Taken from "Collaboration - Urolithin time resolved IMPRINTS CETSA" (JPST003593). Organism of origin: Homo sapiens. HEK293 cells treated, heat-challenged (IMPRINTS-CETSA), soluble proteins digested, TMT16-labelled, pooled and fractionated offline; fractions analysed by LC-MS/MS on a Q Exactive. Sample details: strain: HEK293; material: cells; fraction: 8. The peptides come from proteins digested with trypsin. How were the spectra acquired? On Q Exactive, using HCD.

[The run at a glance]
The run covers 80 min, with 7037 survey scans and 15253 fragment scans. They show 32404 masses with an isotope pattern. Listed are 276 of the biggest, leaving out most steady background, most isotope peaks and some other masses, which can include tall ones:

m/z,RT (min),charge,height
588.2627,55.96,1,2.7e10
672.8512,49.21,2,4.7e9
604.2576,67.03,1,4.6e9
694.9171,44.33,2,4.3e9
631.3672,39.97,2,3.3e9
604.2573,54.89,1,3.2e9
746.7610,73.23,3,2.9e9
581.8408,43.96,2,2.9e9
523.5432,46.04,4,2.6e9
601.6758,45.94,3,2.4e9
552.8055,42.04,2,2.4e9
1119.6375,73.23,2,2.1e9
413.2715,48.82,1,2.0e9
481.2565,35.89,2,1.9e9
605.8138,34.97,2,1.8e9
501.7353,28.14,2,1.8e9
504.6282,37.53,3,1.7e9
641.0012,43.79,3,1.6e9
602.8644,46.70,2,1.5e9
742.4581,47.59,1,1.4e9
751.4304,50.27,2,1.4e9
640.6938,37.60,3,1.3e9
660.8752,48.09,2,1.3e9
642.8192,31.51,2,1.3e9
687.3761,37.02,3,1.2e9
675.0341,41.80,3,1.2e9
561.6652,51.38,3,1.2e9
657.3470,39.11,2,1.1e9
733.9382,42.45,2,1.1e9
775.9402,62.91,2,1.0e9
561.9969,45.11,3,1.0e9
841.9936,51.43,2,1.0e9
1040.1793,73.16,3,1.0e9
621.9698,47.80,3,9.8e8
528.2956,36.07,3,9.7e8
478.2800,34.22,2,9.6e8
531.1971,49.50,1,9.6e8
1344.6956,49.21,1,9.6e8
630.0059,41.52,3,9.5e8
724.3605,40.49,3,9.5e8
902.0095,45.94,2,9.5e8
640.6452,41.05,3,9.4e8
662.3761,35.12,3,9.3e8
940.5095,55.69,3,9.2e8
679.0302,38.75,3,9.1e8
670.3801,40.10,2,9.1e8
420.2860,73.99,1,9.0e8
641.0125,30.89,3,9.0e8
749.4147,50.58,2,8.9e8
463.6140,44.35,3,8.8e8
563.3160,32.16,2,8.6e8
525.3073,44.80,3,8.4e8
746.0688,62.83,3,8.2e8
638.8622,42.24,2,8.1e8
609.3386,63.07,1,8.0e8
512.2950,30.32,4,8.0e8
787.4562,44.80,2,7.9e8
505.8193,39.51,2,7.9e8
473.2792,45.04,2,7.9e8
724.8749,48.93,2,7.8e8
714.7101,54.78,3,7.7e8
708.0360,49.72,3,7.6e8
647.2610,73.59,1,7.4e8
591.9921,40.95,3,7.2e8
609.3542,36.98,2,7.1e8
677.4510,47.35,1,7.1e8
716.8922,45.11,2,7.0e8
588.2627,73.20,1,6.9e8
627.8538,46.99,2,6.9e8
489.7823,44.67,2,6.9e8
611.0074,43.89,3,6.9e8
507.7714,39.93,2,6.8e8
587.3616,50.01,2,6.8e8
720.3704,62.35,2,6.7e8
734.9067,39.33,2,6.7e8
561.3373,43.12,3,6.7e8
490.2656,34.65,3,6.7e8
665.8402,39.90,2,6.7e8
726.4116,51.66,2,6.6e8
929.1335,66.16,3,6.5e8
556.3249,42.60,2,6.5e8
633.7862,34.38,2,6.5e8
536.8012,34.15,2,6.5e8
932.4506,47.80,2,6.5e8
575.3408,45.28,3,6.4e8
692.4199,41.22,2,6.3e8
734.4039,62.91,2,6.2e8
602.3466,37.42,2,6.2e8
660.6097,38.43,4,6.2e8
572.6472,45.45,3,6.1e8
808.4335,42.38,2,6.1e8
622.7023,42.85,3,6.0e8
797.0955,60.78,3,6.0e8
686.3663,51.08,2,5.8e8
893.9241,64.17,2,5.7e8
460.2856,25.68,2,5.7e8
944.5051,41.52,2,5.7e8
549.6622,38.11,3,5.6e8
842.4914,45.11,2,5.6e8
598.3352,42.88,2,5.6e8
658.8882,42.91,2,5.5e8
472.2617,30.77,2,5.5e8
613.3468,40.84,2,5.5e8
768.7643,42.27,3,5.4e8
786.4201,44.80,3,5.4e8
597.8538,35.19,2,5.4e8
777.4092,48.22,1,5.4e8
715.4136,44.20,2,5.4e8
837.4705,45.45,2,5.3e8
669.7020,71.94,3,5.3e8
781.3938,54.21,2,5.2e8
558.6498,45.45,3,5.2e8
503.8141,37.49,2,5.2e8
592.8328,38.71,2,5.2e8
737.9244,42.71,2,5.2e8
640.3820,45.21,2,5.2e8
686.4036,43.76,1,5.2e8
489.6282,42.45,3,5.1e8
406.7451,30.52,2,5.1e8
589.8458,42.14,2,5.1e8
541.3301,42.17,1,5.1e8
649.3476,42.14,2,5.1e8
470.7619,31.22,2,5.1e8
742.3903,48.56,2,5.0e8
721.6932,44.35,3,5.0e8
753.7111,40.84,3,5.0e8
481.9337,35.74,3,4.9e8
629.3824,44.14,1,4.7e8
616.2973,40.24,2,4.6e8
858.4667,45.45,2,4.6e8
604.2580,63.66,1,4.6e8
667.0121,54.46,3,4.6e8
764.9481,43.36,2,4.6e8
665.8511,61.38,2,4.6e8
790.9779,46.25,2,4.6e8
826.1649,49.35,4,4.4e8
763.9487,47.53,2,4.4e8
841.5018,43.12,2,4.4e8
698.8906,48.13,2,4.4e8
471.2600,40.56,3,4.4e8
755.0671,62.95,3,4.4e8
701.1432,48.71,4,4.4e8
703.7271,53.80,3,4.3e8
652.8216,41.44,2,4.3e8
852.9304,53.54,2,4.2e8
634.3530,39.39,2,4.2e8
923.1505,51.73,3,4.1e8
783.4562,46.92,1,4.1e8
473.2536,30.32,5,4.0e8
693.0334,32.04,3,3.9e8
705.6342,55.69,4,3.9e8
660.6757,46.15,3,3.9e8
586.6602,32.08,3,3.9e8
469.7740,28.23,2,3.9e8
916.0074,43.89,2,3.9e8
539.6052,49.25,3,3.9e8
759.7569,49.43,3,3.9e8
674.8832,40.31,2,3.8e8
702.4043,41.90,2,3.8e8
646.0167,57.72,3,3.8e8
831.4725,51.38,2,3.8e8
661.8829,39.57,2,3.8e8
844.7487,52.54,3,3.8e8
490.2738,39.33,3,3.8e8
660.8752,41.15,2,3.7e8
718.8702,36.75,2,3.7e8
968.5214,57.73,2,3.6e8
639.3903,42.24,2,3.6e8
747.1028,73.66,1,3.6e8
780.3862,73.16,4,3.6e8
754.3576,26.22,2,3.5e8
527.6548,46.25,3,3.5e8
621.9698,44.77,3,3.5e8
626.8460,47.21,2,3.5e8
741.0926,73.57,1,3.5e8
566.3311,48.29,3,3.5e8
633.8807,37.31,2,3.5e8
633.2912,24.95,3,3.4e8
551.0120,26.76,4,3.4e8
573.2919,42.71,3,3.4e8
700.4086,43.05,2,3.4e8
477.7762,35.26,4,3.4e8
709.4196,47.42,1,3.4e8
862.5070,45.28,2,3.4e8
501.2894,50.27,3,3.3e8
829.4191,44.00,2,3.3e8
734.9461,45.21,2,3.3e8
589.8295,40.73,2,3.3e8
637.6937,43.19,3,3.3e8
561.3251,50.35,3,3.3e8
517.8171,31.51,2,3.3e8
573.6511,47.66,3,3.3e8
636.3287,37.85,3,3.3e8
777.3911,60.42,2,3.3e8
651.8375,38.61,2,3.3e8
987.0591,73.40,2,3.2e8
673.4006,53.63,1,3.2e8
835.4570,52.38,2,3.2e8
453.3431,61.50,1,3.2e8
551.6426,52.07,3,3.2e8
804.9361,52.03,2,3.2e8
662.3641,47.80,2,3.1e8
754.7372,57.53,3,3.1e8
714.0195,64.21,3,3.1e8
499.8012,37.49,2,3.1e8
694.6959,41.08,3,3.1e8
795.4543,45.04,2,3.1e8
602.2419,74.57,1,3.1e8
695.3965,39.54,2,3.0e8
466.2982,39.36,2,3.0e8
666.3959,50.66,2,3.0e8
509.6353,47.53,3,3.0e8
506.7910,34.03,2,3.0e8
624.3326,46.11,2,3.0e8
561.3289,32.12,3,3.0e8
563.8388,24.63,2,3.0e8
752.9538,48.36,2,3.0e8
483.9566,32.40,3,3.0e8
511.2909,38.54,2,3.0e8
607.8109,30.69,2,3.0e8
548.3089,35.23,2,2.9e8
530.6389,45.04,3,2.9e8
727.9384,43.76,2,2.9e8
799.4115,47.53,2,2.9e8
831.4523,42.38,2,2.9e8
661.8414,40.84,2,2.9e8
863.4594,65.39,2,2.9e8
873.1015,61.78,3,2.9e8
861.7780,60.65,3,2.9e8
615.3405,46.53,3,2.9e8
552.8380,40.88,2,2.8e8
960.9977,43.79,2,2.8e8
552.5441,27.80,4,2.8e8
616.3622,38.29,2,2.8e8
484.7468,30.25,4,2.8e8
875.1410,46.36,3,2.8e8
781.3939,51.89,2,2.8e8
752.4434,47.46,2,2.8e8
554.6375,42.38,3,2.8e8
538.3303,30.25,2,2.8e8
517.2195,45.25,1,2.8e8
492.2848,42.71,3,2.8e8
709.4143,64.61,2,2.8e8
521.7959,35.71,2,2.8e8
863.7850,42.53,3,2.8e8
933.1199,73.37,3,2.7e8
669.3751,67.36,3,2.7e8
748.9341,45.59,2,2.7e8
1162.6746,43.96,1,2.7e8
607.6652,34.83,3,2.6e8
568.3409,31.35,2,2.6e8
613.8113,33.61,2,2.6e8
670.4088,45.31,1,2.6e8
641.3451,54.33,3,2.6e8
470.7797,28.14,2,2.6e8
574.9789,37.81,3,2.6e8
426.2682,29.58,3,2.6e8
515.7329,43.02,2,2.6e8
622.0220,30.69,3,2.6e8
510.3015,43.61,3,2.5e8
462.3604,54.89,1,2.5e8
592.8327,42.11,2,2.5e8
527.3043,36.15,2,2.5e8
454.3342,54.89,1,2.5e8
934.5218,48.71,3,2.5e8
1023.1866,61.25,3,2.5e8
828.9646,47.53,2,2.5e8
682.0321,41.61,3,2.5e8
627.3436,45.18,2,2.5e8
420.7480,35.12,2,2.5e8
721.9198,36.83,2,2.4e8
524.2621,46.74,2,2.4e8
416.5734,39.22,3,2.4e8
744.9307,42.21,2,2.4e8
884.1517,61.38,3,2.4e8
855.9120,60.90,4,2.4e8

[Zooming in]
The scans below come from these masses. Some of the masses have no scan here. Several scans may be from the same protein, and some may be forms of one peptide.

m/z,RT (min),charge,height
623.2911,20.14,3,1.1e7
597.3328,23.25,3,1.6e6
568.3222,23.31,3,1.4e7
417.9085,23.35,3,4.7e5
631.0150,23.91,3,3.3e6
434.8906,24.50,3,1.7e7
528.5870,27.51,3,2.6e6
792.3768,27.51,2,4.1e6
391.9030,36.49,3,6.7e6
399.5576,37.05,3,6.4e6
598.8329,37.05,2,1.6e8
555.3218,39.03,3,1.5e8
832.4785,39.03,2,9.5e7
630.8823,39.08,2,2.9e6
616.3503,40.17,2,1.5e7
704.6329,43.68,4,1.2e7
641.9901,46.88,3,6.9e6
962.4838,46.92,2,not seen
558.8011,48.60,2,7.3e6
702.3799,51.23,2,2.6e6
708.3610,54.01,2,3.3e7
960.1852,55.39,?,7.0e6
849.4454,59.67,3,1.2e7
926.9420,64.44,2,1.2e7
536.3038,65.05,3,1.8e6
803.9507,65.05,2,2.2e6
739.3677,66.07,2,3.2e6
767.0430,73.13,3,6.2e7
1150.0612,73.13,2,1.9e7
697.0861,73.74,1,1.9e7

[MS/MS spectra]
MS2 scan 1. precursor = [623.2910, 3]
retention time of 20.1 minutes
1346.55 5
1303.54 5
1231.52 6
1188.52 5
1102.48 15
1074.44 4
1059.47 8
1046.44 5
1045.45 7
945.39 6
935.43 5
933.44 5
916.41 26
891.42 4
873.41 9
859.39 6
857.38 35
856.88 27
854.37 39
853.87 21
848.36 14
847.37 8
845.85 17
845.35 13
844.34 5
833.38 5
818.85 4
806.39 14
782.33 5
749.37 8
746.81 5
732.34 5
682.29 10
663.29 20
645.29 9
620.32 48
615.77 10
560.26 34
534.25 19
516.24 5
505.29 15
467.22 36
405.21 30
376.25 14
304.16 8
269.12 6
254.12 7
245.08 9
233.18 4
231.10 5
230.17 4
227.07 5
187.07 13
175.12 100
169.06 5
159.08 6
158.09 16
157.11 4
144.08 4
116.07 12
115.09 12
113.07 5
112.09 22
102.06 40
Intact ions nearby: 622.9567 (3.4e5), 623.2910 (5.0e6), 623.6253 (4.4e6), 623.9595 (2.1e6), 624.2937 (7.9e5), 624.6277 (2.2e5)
Assignments:
175.12 → y1
304.16 → y2
405.21 → y3
534.25 → y4
663.29 → y5
933.44 → y8
467.22 → y8 2+
560.26 → y10 2+
682.29 → y12 2+
746.81 → y13 2+
376.25 → b1
505.29 → b2
620.32 → b3
749.37 → b4
806.39 → b5
935.43 → b6
732.34 → b11 2+
847.37 → b13 2+
157.11 → y1-H2O
158.09 → y1-NH3
516.24 → y4-H2O
645.29 → y5-H2O
859.39 → y7-NH3
916.41 → y8-NH3
1045.45 → y9-NH3
1102.48 → y10-NH3
1231.52 → y11-NH3
615.77 → y11-H2O 2+
1346.55 → y12-NH3
159.08 → EG-CO internal
169.06 → EG-H2O internal
187.07 → EG internal
227.07 → ED-H2O internal
231.10 → ET internal
245.08 → ED internal
102.06 → immonium E
112.09 → immonium R-NH3
First choice: (+304.21)-AEDEGEGGREETER
Posterior probability: 99%
Source protein: PAXIP1-associated glutamate-rich protein 1 (PAGR1, Q9BTK6)

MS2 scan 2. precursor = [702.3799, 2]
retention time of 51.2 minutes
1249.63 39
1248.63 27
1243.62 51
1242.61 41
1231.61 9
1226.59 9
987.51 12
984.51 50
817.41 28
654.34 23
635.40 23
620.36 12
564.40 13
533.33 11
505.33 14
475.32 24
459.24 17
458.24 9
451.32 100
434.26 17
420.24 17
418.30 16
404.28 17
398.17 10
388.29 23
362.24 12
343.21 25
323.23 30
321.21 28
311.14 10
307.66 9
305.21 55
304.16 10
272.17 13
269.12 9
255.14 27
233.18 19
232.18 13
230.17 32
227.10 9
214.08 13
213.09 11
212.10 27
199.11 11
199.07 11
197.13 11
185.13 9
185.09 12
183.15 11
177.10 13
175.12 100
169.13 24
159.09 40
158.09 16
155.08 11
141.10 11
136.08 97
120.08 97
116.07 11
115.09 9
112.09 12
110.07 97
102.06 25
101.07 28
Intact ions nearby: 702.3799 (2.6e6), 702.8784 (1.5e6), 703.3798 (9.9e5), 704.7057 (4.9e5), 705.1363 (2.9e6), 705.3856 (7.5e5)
Assignments:
175.12 → y1
304.16 → y2
984.51 → y8
420.24 → b1
654.34 → b3
817.41 → b4
987.51 → b6
158.09 → y1-NH3
398.17 → SFY internal
102.06 → immonium E
112.09 → immonium R-NH3
120.08 → immonium F
136.08 → immonium Y
305.21 → whole tag
First choice: (+304.21)-N(+0.98)SFYVALER
Posterior probability: 99%
Source protein: Guanine nucleotide exchange factor MSS4 (RABIF, P47224)

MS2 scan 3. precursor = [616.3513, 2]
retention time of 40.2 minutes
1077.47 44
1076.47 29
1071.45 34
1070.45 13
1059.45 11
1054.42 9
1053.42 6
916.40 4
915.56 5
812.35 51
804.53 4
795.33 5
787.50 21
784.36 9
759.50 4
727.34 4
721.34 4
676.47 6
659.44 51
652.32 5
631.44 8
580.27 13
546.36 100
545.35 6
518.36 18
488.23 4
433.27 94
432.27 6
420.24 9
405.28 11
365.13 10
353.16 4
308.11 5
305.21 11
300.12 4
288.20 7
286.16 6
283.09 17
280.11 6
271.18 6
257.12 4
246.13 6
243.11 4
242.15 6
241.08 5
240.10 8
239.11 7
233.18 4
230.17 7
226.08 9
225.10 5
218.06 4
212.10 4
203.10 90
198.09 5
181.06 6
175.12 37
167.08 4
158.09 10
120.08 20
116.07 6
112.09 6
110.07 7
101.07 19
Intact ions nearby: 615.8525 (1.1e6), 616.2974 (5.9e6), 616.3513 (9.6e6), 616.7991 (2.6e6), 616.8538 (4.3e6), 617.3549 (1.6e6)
Assignments:
203.10 → y2
433.27 → b1
546.36 → b2
659.44 → b3
787.50 → b4
915.56 → b5
300.12 → y3-NH3
405.28 → a1
518.36 → a2
631.44 → a3
759.50 → a4
212.10 → NP internal
242.15 → IQ internal
243.11 → QN internal
257.12 → QQ internal
101.07 → immonium Q
305.21 → whole tag
First choice: (+304.21)-QIIQQNPS
Posterior probability: 95%
Source protein: UV excision repair protein RAD23 homolog B (RAD23B, P54727)

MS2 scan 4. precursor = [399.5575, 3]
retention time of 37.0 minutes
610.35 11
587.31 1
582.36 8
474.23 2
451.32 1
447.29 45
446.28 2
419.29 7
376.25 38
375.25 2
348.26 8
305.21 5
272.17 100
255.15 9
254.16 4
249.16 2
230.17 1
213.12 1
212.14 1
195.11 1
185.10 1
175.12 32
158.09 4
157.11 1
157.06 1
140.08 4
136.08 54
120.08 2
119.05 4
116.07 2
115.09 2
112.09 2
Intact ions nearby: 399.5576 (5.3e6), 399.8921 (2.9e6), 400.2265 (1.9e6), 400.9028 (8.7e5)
Assignments:
175.12 → y1
272.17 → y2
474.23 → y4
587.31 → y5
376.25 → b1
447.29 → b2
610.35 → b3
157.11 → y1-H2O
158.09 → y1-NH3
254.16 → y2-H2O
255.15 → y2-NH3
348.26 → a1
419.29 → a2
582.36 → a3
112.09 → immonium R-NH3
136.08 → immonium Y
305.21 → whole tag
First choice: (+304.21)-AAYLSDPR
Posterior probability: 99%
Source protein: DNA-dependent protein kinase catalytic subunit (PRKDC, P78527)

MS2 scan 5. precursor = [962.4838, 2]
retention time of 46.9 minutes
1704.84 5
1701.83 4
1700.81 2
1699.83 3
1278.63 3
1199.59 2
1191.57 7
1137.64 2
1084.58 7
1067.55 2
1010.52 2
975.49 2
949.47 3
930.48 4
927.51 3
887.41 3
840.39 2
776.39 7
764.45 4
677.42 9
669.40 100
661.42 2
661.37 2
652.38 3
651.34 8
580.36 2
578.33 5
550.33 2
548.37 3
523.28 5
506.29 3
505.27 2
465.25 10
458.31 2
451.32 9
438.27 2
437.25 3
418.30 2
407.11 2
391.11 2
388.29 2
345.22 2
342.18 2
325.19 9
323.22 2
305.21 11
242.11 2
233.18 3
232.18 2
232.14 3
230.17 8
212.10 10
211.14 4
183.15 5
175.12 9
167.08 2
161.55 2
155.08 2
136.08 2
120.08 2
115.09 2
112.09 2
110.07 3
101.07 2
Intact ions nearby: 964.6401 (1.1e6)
Assignments:
175.12 → y1
232.14 → y2
345.22 → y3
458.31 → y4
669.40 → y6
1084.58 → y10
1199.59 → y11
465.25 → b1
578.33 → b2
840.39 → b4
652.38 → y6-NH3
1067.55 → y10-NH3
776.39 → b4-CH4SO
975.49 → b6-CH4SO
1191.57 → b8-CH4SO
437.25 → a1
550.33 → a2
930.48 → precursor-CH4SO 2+
212.10 → PN internal
325.19 → PNI internal
438.27 → PNIL internal
101.07 → immonium Q
112.09 → immonium R-NH3
305.21 → whole tag
First choice: (+304.21)-C(+57.02)LM(+15.99)DQATDPNILGR
Posterior probability: 99%
Source protein: DNA-dependent protein kinase catalytic subunit (PRKDC, P78527)

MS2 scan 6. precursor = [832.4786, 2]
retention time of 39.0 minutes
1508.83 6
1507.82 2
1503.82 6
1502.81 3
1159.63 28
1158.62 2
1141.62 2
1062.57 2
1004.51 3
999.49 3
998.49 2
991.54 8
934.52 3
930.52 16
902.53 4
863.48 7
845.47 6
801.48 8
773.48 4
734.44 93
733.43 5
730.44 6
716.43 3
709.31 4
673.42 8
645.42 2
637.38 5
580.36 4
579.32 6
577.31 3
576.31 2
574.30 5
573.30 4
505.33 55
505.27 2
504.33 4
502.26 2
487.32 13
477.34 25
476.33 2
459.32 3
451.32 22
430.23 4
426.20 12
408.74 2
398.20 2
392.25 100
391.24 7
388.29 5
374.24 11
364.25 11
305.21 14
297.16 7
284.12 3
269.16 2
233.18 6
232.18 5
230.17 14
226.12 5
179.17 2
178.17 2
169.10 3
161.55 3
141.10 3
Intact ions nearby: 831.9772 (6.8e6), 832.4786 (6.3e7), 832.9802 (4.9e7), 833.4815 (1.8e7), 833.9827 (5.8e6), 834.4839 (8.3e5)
Assignments:
451.32 → y1
580.36 → y2
637.38 → y3
734.44 → y4
863.48 → y5
934.52 → y6
991.54 → y7
1062.57 → y8
1159.63 → y9
392.25 → b1
505.33 → b2
673.42 → b4
730.44 → b5
801.48 → b6
930.52 → b7
716.43 → y4-H2O
845.47 → y5-H2O
1141.62 → y9-H2O
487.32 → b2-H2O
364.25 → a1
477.34 → a2
645.42 → a4
773.48 → a6
902.53 → a7
141.10 → PA-CO internal
169.10 → PA internal
226.12 → PAG internal
284.12 → EPG internal
297.16 → PAGA internal
426.20 → PAGAE internal
305.21 → whole tag
First choice: (+304.21)-SIPAGAEPGEK(+304.21)
Posterior probability: 99%
Source protein: Jupiter microtubule associated homolog 2 (JPT2, Q9H910)

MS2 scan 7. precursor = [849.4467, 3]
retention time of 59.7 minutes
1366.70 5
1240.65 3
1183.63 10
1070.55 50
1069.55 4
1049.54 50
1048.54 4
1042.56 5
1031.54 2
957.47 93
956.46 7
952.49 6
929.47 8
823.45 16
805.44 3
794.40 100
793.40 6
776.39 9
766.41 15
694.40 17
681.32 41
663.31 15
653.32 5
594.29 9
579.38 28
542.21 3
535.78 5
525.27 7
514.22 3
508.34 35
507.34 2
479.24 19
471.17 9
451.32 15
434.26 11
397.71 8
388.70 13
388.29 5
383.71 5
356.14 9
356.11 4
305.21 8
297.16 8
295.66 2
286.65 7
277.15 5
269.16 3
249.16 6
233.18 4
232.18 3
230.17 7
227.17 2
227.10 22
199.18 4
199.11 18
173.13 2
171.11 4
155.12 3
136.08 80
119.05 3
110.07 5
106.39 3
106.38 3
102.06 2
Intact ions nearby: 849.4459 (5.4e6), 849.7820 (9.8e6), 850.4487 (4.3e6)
Assignments:
451.32 → y1
508.34 → y2
579.38 → y3
694.40 → y4
823.45 → y5
952.49 → y6
1049.54 → y7
525.27 → y7 2+
434.26 → b1
594.29 → b2
681.32 → b3
794.40 → b4
957.47 → b5
1070.55 → b6
1183.63 → b7
1240.65 → b8
805.44 → y5-H2O
1031.54 → y7-H2O
663.31 → b3-H2O
776.39 → b4-H2O
1366.70 → b10-H2O
653.32 → a3
766.41 → a4
929.47 → a5
1042.56 → a6
171.11 → IG internal
199.11 → PE-CO internal
199.18 → LI-CO internal
227.10 → PE internal
227.17 → LI internal
249.16 → IY-CO internal
277.15 → IY internal
356.14 → PEE internal
471.17 → PEED internal
542.21 → PEEDA internal
102.06 → immonium E
136.08 → immonium Y
305.21 → whole tag
First choice: (+304.21)-EC(+57.02)SIYLIGGSIPEEDAGK(+304.21)
Posterior probability: 99%
Source protein: Omega-amidase NIT2 (NIT2, Q9NQR4)

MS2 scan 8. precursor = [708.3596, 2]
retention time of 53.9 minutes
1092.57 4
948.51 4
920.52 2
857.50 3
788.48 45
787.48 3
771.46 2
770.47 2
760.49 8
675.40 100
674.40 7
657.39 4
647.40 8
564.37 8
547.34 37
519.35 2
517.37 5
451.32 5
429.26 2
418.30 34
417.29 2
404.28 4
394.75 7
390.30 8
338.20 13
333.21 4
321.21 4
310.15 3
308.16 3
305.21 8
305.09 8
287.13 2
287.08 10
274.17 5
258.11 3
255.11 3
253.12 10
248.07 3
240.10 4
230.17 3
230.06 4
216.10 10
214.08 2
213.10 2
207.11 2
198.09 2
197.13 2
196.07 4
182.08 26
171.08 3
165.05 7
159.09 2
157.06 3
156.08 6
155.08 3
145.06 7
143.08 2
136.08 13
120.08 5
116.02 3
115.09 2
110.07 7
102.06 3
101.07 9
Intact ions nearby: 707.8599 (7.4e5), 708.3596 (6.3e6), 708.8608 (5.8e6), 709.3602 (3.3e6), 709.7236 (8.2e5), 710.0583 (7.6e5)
Assignments:
182.08 → y1
253.12 → y2
418.30 → b1
547.34 → b2
675.40 → b3
788.48 → b4
948.51 → b5
1092.57 → b7
657.39 → b3-H2O
770.47 → b4-H2O
771.46 → b4-NH3
390.30 → a1
519.35 → a2
647.40 → a3
760.49 → a4
920.52 → a5
115.09 → AA-CO internal
143.08 → AA internal
145.06 → SG internal
198.09 → SGA-H2O internal
216.10 → SGA internal
230.06 → C(+57.02)S-H2O internal
240.10 → EQ-H2O internal
248.07 → C(+57.02)S internal
258.11 → EQ internal
287.08 → C(+57.02)SG-H2O internal
287.13 → SGAA internal
305.09 → C(+57.02)SG internal
101.07 → immonium Q
102.06 → immonium E
136.08 → immonium Y
305.21 → whole tag
First choice: (+304.21)-IEQLC(+57.02)SGAAY
Posterior probability: 99%
Source protein: Microtubule-associated protein RP/EB family member 1 (MAPRE1, Q15691) (or a close relative)

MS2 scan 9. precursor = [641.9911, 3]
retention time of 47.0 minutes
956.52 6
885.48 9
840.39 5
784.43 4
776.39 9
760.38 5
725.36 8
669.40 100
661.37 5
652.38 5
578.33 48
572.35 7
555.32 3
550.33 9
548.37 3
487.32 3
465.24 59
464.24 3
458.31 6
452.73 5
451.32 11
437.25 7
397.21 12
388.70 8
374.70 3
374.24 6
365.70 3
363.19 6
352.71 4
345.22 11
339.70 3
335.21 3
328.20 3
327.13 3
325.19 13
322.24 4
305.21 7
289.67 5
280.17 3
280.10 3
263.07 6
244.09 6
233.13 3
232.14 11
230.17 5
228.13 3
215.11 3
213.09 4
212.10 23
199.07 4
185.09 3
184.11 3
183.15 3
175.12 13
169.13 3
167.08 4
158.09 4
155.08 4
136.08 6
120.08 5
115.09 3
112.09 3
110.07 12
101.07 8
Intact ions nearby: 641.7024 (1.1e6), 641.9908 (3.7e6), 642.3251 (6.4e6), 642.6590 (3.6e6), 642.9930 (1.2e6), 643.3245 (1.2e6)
Same neutral mass as scan 5, at another charge and at about the same time. Shared peaks include scan 5's b1, b2, b4, y1, y2, y3, y4 and y6.
Assignments:
175.12 → y1
232.14 → y2
345.22 → y3
458.31 → y4
572.35 → y5
669.40 → y6
335.21 → y6 2+
784.43 → y7
885.48 → y8
956.52 → y9
465.24 → b1
578.33 → b2
725.36 → b3
840.39 → b4
158.09 → y1-NH3
215.11 → y2-NH3
328.20 → y3-NH3
555.32 → y5-NH3
652.38 → y6-NH3
661.37 → b3-CH4SO
776.39 → b4-CH4SO
437.25 → a1
550.33 → a2
184.11 → PN-CO internal
185.09 → DP-CO internal
212.10 → PN internal
213.09 → DP internal
228.13 → NI internal
244.09 → DQ internal
263.07 → M(+15.99)D internal
325.19 → PNI internal
327.13 → DPN internal
101.07 → immonium Q
112.09 → immonium R-NH3
305.21 → whole tag
First choice: (+304.21)-C(+57.02)LM(+15.99)DQATDPNILGR
Posterior probability: 99%
Source protein: DNA-dependent protein kinase catalytic subunit (PRKDC, P78527)

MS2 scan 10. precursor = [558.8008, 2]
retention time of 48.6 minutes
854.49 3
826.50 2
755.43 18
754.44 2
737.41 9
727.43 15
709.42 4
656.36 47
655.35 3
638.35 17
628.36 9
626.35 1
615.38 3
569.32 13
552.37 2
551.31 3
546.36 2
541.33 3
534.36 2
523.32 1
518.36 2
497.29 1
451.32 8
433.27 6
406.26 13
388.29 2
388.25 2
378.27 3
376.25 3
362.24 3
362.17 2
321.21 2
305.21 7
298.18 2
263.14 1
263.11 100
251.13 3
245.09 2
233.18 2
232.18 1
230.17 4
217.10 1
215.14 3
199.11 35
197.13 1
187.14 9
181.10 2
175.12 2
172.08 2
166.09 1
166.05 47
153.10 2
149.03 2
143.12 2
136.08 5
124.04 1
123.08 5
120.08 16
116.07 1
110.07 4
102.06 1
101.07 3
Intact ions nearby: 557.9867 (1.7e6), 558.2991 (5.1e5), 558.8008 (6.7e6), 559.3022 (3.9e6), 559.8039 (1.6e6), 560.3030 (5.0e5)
Assignments:
166.05 → y1
263.11 → y2
362.17 → y3
406.26 → b1
569.32 → b2
656.36 → b3
755.43 → b4
854.49 → b5
102.06 → y1-CH4SO
199.11 → y2-CH4SO
245.09 → y2-H2O
298.18 → y3-CH4SO
551.31 → b2-H2O
638.35 → b3-H2O
737.41 → b4-H2O
378.27 → a1
541.33 → a2
628.36 → a3
727.43 → a4
826.50 → a5
197.13 → VP internal
136.08 → immonium Y
305.21 → whole tag
First choice: (+304.21)-TYSVVPM(+15.99)
Posterior probability: 99%
Source protein: DNA-dependent protein kinase catalytic subunit (PRKDC, P78527)

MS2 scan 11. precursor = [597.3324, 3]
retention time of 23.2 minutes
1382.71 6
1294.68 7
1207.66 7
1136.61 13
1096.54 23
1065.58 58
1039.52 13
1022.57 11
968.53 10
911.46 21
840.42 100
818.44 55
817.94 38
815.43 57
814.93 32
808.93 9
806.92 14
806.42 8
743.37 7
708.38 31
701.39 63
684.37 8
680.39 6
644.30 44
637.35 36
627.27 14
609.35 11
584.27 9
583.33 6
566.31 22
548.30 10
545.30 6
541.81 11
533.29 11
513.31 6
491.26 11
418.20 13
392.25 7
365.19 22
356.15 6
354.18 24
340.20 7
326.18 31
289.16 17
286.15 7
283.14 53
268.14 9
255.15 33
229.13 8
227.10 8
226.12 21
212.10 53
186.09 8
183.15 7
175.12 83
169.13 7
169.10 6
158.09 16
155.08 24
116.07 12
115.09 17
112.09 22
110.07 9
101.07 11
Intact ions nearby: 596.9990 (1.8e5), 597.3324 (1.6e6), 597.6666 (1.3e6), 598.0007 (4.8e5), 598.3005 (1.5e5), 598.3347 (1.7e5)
Assignments:
175.12 → y1
491.26 → y4
701.39 → y6
541.81 → y9 2+
392.25 → b1
566.31 → b3
637.35 → b4
708.38 → b5
545.30 → b8 2+
158.09 → y1-NH3
286.15 → y2-NH3
684.37 → y6-NH3
968.53 → y8-NH3
1065.58 → y9-NH3
533.29 → y9-NH3 2+
1136.61 → y10-NH3
1207.66 → y11-NH3
1294.68 → y12-NH3
548.30 → b3-H2O
609.35 → a4
680.39 → a5
101.07 → immonium Q
112.09 → immonium R-NH3
First choice: (+304.21)-SSSAAPQRPISTQR
Posterior probability: 99%
Source protein: Microtubule-associated protein RP/EB family member 1 (MAPRE1, Q15691)

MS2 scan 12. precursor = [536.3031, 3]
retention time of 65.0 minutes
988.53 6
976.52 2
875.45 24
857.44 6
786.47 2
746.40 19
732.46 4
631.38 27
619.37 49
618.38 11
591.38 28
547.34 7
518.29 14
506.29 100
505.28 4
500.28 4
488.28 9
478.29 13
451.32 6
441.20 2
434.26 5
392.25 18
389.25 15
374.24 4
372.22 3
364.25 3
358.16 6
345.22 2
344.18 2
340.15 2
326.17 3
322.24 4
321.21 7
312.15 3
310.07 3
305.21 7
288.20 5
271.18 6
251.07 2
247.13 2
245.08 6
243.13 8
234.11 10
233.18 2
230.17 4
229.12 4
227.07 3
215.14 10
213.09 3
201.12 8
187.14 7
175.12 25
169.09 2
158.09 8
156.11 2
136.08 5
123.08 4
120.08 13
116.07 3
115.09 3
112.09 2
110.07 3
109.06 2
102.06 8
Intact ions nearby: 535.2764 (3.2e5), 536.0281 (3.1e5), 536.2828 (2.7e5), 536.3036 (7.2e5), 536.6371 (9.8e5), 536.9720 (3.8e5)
Assignments:
175.12 → y1
288.20 → y2
389.25 → y3
518.29 → y4
631.38 → y5
746.40 → y6
875.45 → y7
988.53 → y8
392.25 → b1
506.29 → b2
619.37 → b3
732.46 → b4
976.52 → b6
158.09 → y1-NH3
271.18 → y2-NH3
372.22 → y3-NH3
500.28 → y4-H2O
857.44 → y7-H2O
488.28 → b2-H2O
364.25 → a1
478.29 → a2
591.38 → a3
187.14 → TL-CO internal
201.12 → DL-CO internal
215.14 → TL internal
227.07 → ED-H2O internal
229.12 → DL internal
243.13 → LE internal
245.08 → ED internal
326.17 → LET-H2O internal
340.15 → LED-H2O internal
344.18 → LET internal
358.16 → LED internal
102.06 → immonium E
112.09 → immonium R-NH3
305.21 → whole tag
First choice: (+304.21)-SNILEDLETLR
Posterior probability: 99%
Source protein: Coatomer subunit delta (ARCN1, P48444)

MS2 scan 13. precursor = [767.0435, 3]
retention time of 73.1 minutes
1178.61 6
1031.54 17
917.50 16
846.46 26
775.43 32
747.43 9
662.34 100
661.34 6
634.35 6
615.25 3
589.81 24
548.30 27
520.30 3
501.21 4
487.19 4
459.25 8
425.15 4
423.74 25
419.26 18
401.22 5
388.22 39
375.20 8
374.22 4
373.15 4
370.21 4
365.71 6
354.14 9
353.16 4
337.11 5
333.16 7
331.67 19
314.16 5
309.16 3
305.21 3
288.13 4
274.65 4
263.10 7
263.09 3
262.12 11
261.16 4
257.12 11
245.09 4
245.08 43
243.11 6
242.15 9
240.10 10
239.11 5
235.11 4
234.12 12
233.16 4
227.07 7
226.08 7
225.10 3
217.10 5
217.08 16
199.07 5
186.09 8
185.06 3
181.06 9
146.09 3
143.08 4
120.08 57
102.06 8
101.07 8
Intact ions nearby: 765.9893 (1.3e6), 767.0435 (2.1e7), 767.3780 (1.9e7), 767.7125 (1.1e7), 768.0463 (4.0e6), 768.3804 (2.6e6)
Assignments:
263.09 → y2
419.26 → b1
548.30 → b2
662.34 → b3
775.43 → b4
846.46 → b5
917.50 → b6
1031.54 → b7
1178.61 → b8
245.08 → y2-H2O
520.30 → a2
634.35 → a3
747.43 → a4
143.08 → AA internal
186.09 → AN internal
233.16 → FL-CO internal
234.12 → NF-CO internal
235.11 → FD-CO internal
242.15 → LQ internal
243.11 → QN internal
257.12 → QQ internal
261.16 → FL internal
262.12 → NF internal
263.10 → FD internal
333.16 → ANF internal
370.21 → LQQ internal
375.20 → NFL internal
101.07 → immonium Q
102.06 → immonium E
120.08 → immonium F
305.21 → whole tag
First choice: (+304.21)-NENLAANFLLQQNFDED
Posterior probability: 99%
Source protein: UV excision repair protein RAD23 homolog B (RAD23B, P54727)

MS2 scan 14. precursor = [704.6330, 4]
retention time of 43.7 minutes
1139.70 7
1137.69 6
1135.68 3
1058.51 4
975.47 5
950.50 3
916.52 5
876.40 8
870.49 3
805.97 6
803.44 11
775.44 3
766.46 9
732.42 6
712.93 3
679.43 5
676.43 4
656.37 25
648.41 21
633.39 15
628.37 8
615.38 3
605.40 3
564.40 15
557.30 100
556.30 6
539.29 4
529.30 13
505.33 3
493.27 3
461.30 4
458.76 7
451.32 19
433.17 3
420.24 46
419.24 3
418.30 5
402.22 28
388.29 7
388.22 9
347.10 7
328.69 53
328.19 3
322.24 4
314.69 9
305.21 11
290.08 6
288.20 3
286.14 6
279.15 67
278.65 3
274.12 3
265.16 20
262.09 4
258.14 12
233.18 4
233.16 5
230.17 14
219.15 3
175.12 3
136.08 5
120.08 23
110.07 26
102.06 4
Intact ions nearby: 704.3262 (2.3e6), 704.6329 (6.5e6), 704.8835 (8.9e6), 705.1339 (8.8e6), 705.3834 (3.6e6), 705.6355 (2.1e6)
Assignments:
451.32 → y1
564.40 → y2
679.43 → y3
766.46 → y4
648.41 → y6 2+
712.93 → y7 2+
805.97 → y9 2+
870.49 → y10 2+
950.50 → y11 2+
420.24 → b1
557.30 → b2
279.15 → b2 2+
656.37 → b3
328.69 → b3 2+
803.44 → b4
402.22 → b4 2+
916.52 → b5
458.76 → b5 2+
539.29 → b2-H2O
529.30 → a2
628.37 → a3
775.44 → a4
262.09 → C(+57.02)E-CO internal
274.12 → LC(+57.02) internal
290.08 → C(+57.02)E internal
347.10 → C(+57.02)EG internal
732.42 → PK(+304.21)SD internal
102.06 → immonium E
110.07 → immonium H
120.08 → immonium F
305.21 → whole tag
First choice: (+304.21)-DHVFLC(+57.02)EGEEPK(+304.21)SDLK(+304.21)
Posterior probability: 99%
Source protein: Jupiter microtubule associated homolog 2 (JPT2, Q9H910)

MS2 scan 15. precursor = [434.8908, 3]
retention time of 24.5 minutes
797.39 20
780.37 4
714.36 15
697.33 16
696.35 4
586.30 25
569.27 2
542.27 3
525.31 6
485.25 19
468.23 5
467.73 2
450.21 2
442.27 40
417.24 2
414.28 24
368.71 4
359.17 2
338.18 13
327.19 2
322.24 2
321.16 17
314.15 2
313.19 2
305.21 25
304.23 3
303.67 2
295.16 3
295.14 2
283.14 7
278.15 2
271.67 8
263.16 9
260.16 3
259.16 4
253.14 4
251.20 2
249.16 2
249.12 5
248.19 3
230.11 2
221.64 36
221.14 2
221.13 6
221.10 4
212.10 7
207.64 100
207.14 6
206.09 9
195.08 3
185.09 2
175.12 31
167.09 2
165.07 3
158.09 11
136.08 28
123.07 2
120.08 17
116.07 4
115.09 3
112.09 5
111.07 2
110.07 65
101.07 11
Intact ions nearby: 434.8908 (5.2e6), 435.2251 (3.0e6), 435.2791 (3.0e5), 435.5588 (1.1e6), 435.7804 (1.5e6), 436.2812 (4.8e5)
Assignments:
175.12 → y1
338.18 → y2
485.25 → y3
586.30 → y4
714.36 → y5
442.27 → b1
221.64 → b1 2+
295.16 → b2 2+
158.09 → y1-NH3
321.16 → y2-NH3
468.23 → y3-NH3
569.27 → y4-NH3
696.35 → y5-H2O
697.33 → y5-NH3
797.39 → y6-CH4SO
525.31 → b2-CH4SO
414.28 → a1
212.10 → QT-H2O internal
221.13 → TF-CO internal
230.11 → QT internal
249.12 → TF internal
101.07 → immonium Q
110.07 → immonium H
112.09 → immonium R-NH3
120.08 → immonium F
136.08 → immonium Y
305.21 → whole tag
First choice: (+304.21)-HM(+15.99)QTFYR
Posterior probability: 99%
Source protein: Lariat debranching enzyme (DBR1, Q9UK59)

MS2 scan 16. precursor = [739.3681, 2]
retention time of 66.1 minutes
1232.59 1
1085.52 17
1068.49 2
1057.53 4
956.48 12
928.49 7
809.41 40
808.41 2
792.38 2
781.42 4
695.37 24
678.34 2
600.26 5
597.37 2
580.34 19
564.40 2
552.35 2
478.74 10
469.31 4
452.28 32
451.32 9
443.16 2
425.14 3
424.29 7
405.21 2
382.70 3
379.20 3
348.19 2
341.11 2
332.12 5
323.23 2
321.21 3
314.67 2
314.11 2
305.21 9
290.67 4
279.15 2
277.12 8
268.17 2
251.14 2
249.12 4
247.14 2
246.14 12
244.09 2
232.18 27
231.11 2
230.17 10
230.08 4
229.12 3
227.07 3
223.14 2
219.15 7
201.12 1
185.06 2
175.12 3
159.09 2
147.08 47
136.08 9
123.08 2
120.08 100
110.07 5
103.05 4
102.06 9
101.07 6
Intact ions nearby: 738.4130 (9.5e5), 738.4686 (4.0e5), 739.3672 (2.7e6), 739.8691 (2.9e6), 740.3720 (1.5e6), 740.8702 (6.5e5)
Assignments:
147.08 → y1
246.14 → y2
452.28 → b1
580.34 → b2
695.37 → b3
809.41 → b4
956.48 → b5
1085.52 → b6
1232.59 → b7
229.12 → y2-NH3
678.34 → b3-NH3
792.38 → b4-NH3
1068.49 → b6-NH3
424.29 → a1
552.35 → a2
781.42 → a4
928.49 → a5
1057.53 → a6
219.15 → FV-CO internal
230.08 → DN internal
244.09 → QD internal
247.14 → FV internal
249.12 → FE-CO internal
277.12 → FE internal
101.07 → immonium Q
102.06 → immonium E
120.08 → immonium F
305.21 → whole tag
First choice: (+304.21)-FQDNFEFVQ
Posterior probability: 99%
Source protein: Microtubule-associated protein RP/EB family member 1 (MAPRE1, Q15691)

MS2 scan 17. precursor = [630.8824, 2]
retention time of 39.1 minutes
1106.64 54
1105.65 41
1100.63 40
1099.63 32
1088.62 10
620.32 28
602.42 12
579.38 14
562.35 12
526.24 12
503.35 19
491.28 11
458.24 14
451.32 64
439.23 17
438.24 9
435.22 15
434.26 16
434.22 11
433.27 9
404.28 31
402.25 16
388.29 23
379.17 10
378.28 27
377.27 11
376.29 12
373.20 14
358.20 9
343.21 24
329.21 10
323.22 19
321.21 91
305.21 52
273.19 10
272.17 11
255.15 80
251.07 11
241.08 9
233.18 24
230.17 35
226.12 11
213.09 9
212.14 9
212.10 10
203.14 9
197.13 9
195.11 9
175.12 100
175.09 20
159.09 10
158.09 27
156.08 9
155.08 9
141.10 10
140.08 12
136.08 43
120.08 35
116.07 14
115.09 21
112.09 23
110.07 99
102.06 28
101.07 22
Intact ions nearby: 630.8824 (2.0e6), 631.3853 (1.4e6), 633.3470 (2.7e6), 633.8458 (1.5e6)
Assignments:
175.12 → y1
402.25 → y3
404.28 → b1
503.35 → b2
602.42 → b3
158.09 → y1-NH3
376.29 → a1
101.07 → immonium Q
102.06 → immonium E
112.09 → immonium R-NH3
305.21 → whole tag
First choice: (+304.21)-VVVQENLR
Posterior probability: 90%
Source protein: Purine nucleoside phosphorylase LACC1 (LACC1, Q8IV20)

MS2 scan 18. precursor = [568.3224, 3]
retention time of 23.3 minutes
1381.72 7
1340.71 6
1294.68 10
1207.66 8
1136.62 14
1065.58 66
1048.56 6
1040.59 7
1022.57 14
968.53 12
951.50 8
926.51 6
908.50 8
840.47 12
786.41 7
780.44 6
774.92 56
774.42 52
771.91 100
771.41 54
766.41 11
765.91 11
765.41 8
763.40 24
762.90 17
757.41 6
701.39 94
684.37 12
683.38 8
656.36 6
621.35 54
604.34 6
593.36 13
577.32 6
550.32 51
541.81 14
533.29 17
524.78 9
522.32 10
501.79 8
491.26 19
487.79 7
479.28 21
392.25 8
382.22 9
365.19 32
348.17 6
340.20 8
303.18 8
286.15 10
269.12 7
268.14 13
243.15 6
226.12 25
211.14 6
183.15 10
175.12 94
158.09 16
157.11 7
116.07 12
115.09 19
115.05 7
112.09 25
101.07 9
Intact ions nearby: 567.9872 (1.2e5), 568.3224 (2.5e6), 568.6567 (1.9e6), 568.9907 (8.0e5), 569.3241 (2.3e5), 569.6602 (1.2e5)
Against scan 11, this peptide measures about 87.03 Da lighter. The peaks in common include that scan's b1, y1, y4, y6 and y9 2+. Moved by the same mass, divided by the ion's charge: that scan's b3 to 479.28 (b2 here), b4 to 550.32 (b3 here), b5 to 621.35 (b4 here), b8 2+ to 501.79 (b7 2+ here).
Assignments:
175.12 → y1
303.18 → y2
491.26 → y4
604.34 → y5
701.39 → y6
541.81 → y9 2+
577.32 → y10 2+
656.36 → y12 2+
392.25 → b1
479.28 → b2
550.32 → b3
621.35 → b4
501.79 → b7 2+
157.11 → y1-H2O
158.09 → y1-NH3
286.15 → y2-NH3
683.38 → y6-H2O
684.37 → y6-NH3
840.47 → y7-NH3
968.53 → y8-NH3
1065.58 → y9-NH3
533.29 → y9-NH3 2+
1136.62 → y10-NH3
1207.66 → y11-NH3
1294.68 → y12-NH3
522.32 → a3
593.36 → a4
183.15 → PI-CO internal
211.14 → PI internal
226.12 → PQ internal
382.22 → PQR internal
101.07 → immonium Q
112.09 → immonium R-NH3
First choice: (+304.21)-SSAAPQRPISTQR
Posterior probability: 99%
Source protein: Microtubule-associated protein RP/EB family member 1 (MAPRE1, Q15691)

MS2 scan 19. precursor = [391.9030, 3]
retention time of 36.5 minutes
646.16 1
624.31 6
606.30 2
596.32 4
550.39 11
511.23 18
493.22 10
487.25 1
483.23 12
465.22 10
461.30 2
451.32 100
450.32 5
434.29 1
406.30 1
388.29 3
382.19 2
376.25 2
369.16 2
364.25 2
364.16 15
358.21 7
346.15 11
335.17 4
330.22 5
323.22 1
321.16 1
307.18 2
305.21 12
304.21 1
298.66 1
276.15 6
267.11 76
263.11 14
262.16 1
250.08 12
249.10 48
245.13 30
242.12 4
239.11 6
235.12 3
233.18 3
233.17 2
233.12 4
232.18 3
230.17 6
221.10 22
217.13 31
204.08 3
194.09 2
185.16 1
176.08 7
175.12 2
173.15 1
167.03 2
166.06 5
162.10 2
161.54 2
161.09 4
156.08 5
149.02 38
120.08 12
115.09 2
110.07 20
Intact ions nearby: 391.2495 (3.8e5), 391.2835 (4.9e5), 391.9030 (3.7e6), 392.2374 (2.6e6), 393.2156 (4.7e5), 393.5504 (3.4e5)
Assignments:
451.32 → y1
550.39 → y2
267.11 → b2
364.16 → b3
511.23 → b4
624.31 → b5
434.29 → y1-NH3
249.10 → b2-H2O
346.15 → b3-H2O
493.22 → b4-H2O
606.30 → b5-H2O
239.11 → a2
483.23 → a4
596.32 → a5
217.13 → PF-CO internal
235.12 → HP internal
245.13 → PF internal
358.21 → PFL internal
382.19 → HPF internal
110.07 → immonium H
120.08 → immonium F
305.21 → whole tag
First choice: EHPFLVK(+304.21)
Posterior probability: 98%
Source protein: DNA-dependent protein kinase catalytic subunit (PRKDC, P78527)

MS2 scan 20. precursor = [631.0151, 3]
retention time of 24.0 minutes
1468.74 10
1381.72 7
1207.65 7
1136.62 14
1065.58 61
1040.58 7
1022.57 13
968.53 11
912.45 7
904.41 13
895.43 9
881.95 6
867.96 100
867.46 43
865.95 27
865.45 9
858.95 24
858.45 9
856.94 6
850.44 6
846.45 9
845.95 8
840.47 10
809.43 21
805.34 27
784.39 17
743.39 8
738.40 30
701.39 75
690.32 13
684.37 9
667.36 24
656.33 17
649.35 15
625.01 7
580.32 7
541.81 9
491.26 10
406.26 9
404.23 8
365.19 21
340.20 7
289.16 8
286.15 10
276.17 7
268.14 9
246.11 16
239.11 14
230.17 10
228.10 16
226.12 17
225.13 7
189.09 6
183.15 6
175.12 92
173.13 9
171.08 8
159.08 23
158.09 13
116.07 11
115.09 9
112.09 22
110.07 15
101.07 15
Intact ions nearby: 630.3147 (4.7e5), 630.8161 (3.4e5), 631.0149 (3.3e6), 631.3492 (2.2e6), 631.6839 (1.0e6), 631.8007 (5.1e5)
Relative to scan 11, the neutral mass is about 101.05 Da heavier. Recurring here: that scan's y1, y4, y6 and y9 2+. Moved by the same mass: that scan's b3 to 667.36 (b4 here), b4 to 738.40 (b5 here), b5 to 809.43 (b6 here).
Assignments:
175.12 → y1
404.23 → y3
491.26 → y4
701.39 → y6
541.81 → y9 2+
743.39 → y14 2+
406.26 → b1
580.32 → b3
667.36 → b4
738.40 → b5
809.43 → b6
158.09 → y1-NH3
286.15 → y2-NH3
684.37 → y6-NH3
840.47 → y7-NH3
968.53 → y8-NH3
1065.58 → y9-NH3
1136.62 → y10-NH3
1207.65 → y11-NH3
1381.72 → y13-NH3
1468.74 → y14-NH3
649.35 → b4-H2O
850.44 → b14-NH3 2+
625.01 → precursor-H2O 3+
159.08 → SA internal
171.08 → ST-H2O internal
189.09 → ST internal
226.12 → PQ internal
228.10 → SSA-H2O internal
246.11 → SSA internal
101.07 → immonium Q
112.09 → immonium R-NH3
First choice: (+304.21)-TSSSAAPQRPISTQR
Posterior probability: 99%
Source protein: Microtubule-associated protein RP/EB family member 1 (MAPRE1, Q15691)

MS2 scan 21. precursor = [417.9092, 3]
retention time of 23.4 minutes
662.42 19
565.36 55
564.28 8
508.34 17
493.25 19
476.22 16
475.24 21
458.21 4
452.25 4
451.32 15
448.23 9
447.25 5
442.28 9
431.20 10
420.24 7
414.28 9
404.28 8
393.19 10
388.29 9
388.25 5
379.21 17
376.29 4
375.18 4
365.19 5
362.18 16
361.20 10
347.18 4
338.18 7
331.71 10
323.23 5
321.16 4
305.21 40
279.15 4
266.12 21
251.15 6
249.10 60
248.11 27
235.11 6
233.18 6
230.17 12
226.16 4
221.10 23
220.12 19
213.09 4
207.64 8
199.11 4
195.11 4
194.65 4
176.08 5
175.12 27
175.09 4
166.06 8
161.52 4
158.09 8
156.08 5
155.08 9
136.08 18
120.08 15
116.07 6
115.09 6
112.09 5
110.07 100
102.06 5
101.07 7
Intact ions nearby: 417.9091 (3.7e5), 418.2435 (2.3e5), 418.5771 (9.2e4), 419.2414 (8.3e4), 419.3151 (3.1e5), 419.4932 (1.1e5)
Assignments:
451.32 → y1
226.16 → y1 2+
508.34 → y2
565.36 → y3
662.42 → y4
331.71 → y4 2+
266.12 → b2
379.21 → b3
493.25 → b4
248.11 → b2-H2O
249.10 → b2-NH3
361.20 → b3-H2O
362.18 → b3-NH3
475.24 → b4-H2O
476.22 → b4-NH3
101.07 → a1
155.08 → PG internal
195.11 → PP internal
251.15 → HL internal
365.19 → HLN internal
110.07 → immonium H
305.21 → whole tag
First choice: QHLNPPGGK(+304.21)
Posterior probability: 99%
Source protein: Jupiter microtubule associated homolog 2 (JPT2, Q9H910)

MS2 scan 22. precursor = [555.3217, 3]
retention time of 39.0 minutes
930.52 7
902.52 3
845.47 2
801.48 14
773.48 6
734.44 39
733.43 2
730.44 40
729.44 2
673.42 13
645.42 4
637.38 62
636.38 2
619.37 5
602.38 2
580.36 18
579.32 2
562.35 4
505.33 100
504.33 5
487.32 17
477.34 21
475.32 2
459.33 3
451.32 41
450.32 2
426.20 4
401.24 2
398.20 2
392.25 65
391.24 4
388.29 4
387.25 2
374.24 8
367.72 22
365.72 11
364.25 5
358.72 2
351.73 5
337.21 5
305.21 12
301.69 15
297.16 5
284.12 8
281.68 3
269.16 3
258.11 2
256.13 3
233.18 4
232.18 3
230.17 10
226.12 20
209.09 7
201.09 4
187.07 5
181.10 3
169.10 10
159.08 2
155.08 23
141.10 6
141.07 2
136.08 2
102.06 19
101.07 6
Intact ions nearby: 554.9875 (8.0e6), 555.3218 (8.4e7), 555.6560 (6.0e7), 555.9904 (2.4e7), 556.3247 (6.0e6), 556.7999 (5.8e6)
The same neutral mass as scan 6, in a different charge state and at about the same time. Recurring here: scan 6's b4, b5, b6, b7, y1, y2, y3 and y4.
Assignments:
451.32 → y1
580.36 → y2
637.38 → y3
734.44 → y4
367.72 → y4 2+
392.25 → b1
505.33 → b2
602.38 → b3
673.42 → b4
730.44 → b5
801.48 → b6
930.52 → b7
562.35 → y2-H2O
281.68 → y2-H2O 2+
619.37 → y3-H2O
358.72 → y4-H2O 2+
845.47 → y5-H2O
487.32 → b2-H2O
364.25 → a1
477.34 → a2
645.42 → a4
773.48 → a6
902.52 → a7
141.10 → PA-CO internal
155.08 → PG internal
159.08 → GE-CO internal
169.10 → PA internal
187.07 → GE internal
201.09 → AE internal
226.12 → PAG internal
258.11 → GAE internal
284.12 → EPG internal
297.16 → PAGA internal
426.20 → PAGAE internal
102.06 → immonium E
305.21 → whole tag
First choice: (+304.21)-SIPAGAEPGEK(+304.21)
Posterior probability: 99%
Source protein: Jupiter microtubule associated homolog 2 (JPT2, Q9H910)

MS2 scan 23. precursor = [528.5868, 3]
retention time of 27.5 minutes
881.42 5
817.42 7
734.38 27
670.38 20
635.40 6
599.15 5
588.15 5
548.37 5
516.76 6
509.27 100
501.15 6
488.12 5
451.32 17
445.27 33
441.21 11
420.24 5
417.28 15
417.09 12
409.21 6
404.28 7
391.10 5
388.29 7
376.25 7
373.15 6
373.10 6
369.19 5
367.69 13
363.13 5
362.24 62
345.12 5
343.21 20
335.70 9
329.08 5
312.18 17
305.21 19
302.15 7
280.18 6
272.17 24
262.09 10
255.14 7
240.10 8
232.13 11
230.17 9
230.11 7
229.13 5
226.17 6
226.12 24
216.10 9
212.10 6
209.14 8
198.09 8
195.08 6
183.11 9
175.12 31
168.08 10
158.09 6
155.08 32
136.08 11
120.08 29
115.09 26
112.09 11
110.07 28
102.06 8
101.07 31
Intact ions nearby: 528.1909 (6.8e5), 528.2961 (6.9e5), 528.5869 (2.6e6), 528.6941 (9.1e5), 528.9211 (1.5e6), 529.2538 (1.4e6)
Assignments:
232.13 → y2
362.24 → b1
509.27 → b2
734.38 → b4
881.42 → b5
445.27 → b2-CH4SO
670.38 → b4-CH4SO
817.42 → b5-CH4SO
345.12 → M(+15.99)NT-H2O internal
363.13 → M(+15.99)NT internal
373.15 → M(+15.99)PQ internal
101.07 → immonium Q
305.21 → whole tag
First choice: (+304.21)-GM(+15.99)PQM(+15.99)NTQQVN
Posterior probability: 99%
Source protein: Caprin-1 (CAPRIN1, Q14444)

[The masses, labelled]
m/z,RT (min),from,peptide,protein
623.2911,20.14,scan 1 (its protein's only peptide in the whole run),(+304.21)-AEDEGEGGREETER,PAGR1 (rests on one peptide)
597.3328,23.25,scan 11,(+304.21)-SSSAAPQRPISTQR,MAPRE1
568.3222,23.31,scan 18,(+304.21)-SSAAPQRPISTQR,MAPRE1
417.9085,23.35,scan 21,QHLNPPGGK(+304.21),JPT2
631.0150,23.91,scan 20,(+304.21)-TSSSAAPQRPISTQR,MAPRE1
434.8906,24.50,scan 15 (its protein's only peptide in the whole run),(+304.21)-HM(+15.99)QTFYR,DBR1 (rests on one peptide)
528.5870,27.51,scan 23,(+304.21)-GM(+15.99)PQM(+15.99)NTQQVN,CAPRIN1
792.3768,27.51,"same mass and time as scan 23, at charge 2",(+304.21)-GM(+15.99)PQM(+15.99)NTQQVN,CAPRIN1
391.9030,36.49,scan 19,EHPFLVK(+304.21),PRKDC
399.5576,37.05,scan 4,(+304.21)-AAYLSDPR,PRKDC
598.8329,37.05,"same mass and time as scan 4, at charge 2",(+304.21)-AAYLSDPR,PRKDC
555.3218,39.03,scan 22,(+304.21)-SIPAGAEPGEK(+304.21),JPT2
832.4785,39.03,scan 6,(+304.21)-SIPAGAEPGEK(+304.21),JPT2
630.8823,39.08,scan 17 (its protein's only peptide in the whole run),(+304.21)-VVVQENLR,LACC1 (rests on one peptide)
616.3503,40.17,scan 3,(+304.21)-QIIQQNPS,RAD23B
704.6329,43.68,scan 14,(+304.21)-DHVFLC(+57.02)EGEEPK(+304.21)SDLK(+304.21),JPT2
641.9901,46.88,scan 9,(+304.21)-C(+57.02)LM(+15.99)DQATDPNILGR,PRKDC
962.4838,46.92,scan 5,(+304.21)-C(+57.02)LM(+15.99)DQATDPNILGR,PRKDC
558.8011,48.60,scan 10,(+304.21)-TYSVVPM(+15.99),PRKDC
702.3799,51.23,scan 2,(+304.21)-N(+0.98)SFYVALER,RABIF
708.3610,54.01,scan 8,(+304.21)-IEQLC(+57.02)SGAAY,MAPRE1 (or a close relative)
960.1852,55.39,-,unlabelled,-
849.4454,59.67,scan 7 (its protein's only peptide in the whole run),(+304.21)-EC(+57.02)SIYLIGGSIPEEDAGK(+304.21),NIT2 (rests on one peptide)
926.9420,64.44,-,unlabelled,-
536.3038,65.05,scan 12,(+304.21)-SNILEDLETLR,ARCN1
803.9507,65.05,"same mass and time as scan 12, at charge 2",(+304.21)-SNILEDLETLR,ARCN1
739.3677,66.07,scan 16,(+304.21)-FQDNFEFVQ,MAPRE1
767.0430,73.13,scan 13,(+304.21)-NENLAANFLLQQNFDED,RAD23B
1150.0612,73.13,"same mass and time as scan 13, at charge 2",(+304.21)-NENLAANFLLQQNFDED,RAD23B
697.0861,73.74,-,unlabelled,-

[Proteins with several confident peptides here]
- Scans 3 and 13: 2 peptides of UV excision repair protein RAD23 homolog B (RAD23B, P54727). These scans cover residues 290-297 and 393-409 of its 409 residues.
- Scans 4, 5, 9, 10 and 19: 4 peptides of DNA-dependent protein kinase catalytic subunit (PRKDC, P78527). These scans cover residues 3747-3753, 3790-3796, 3826-3833 and 4106-4119 of its 4128 residues.
- Scans 6, 14, 21 and 22: 3 peptides of Jupiter microtubule associated homolog 2 (JPT2, Q9H910). These scans cover residues 82-90, 113-128 and 132-142 of its 190 residues.
- Scans 8, 11, 16, 18 and 20: 5 peptides of Microtubule-associated protein RP/EB family member 1 (MAPRE1, Q15691). These scans cover residues 35-44, 101-109 and 154-168 of its 268 residues. 1 of the peptides could also come from a close relative.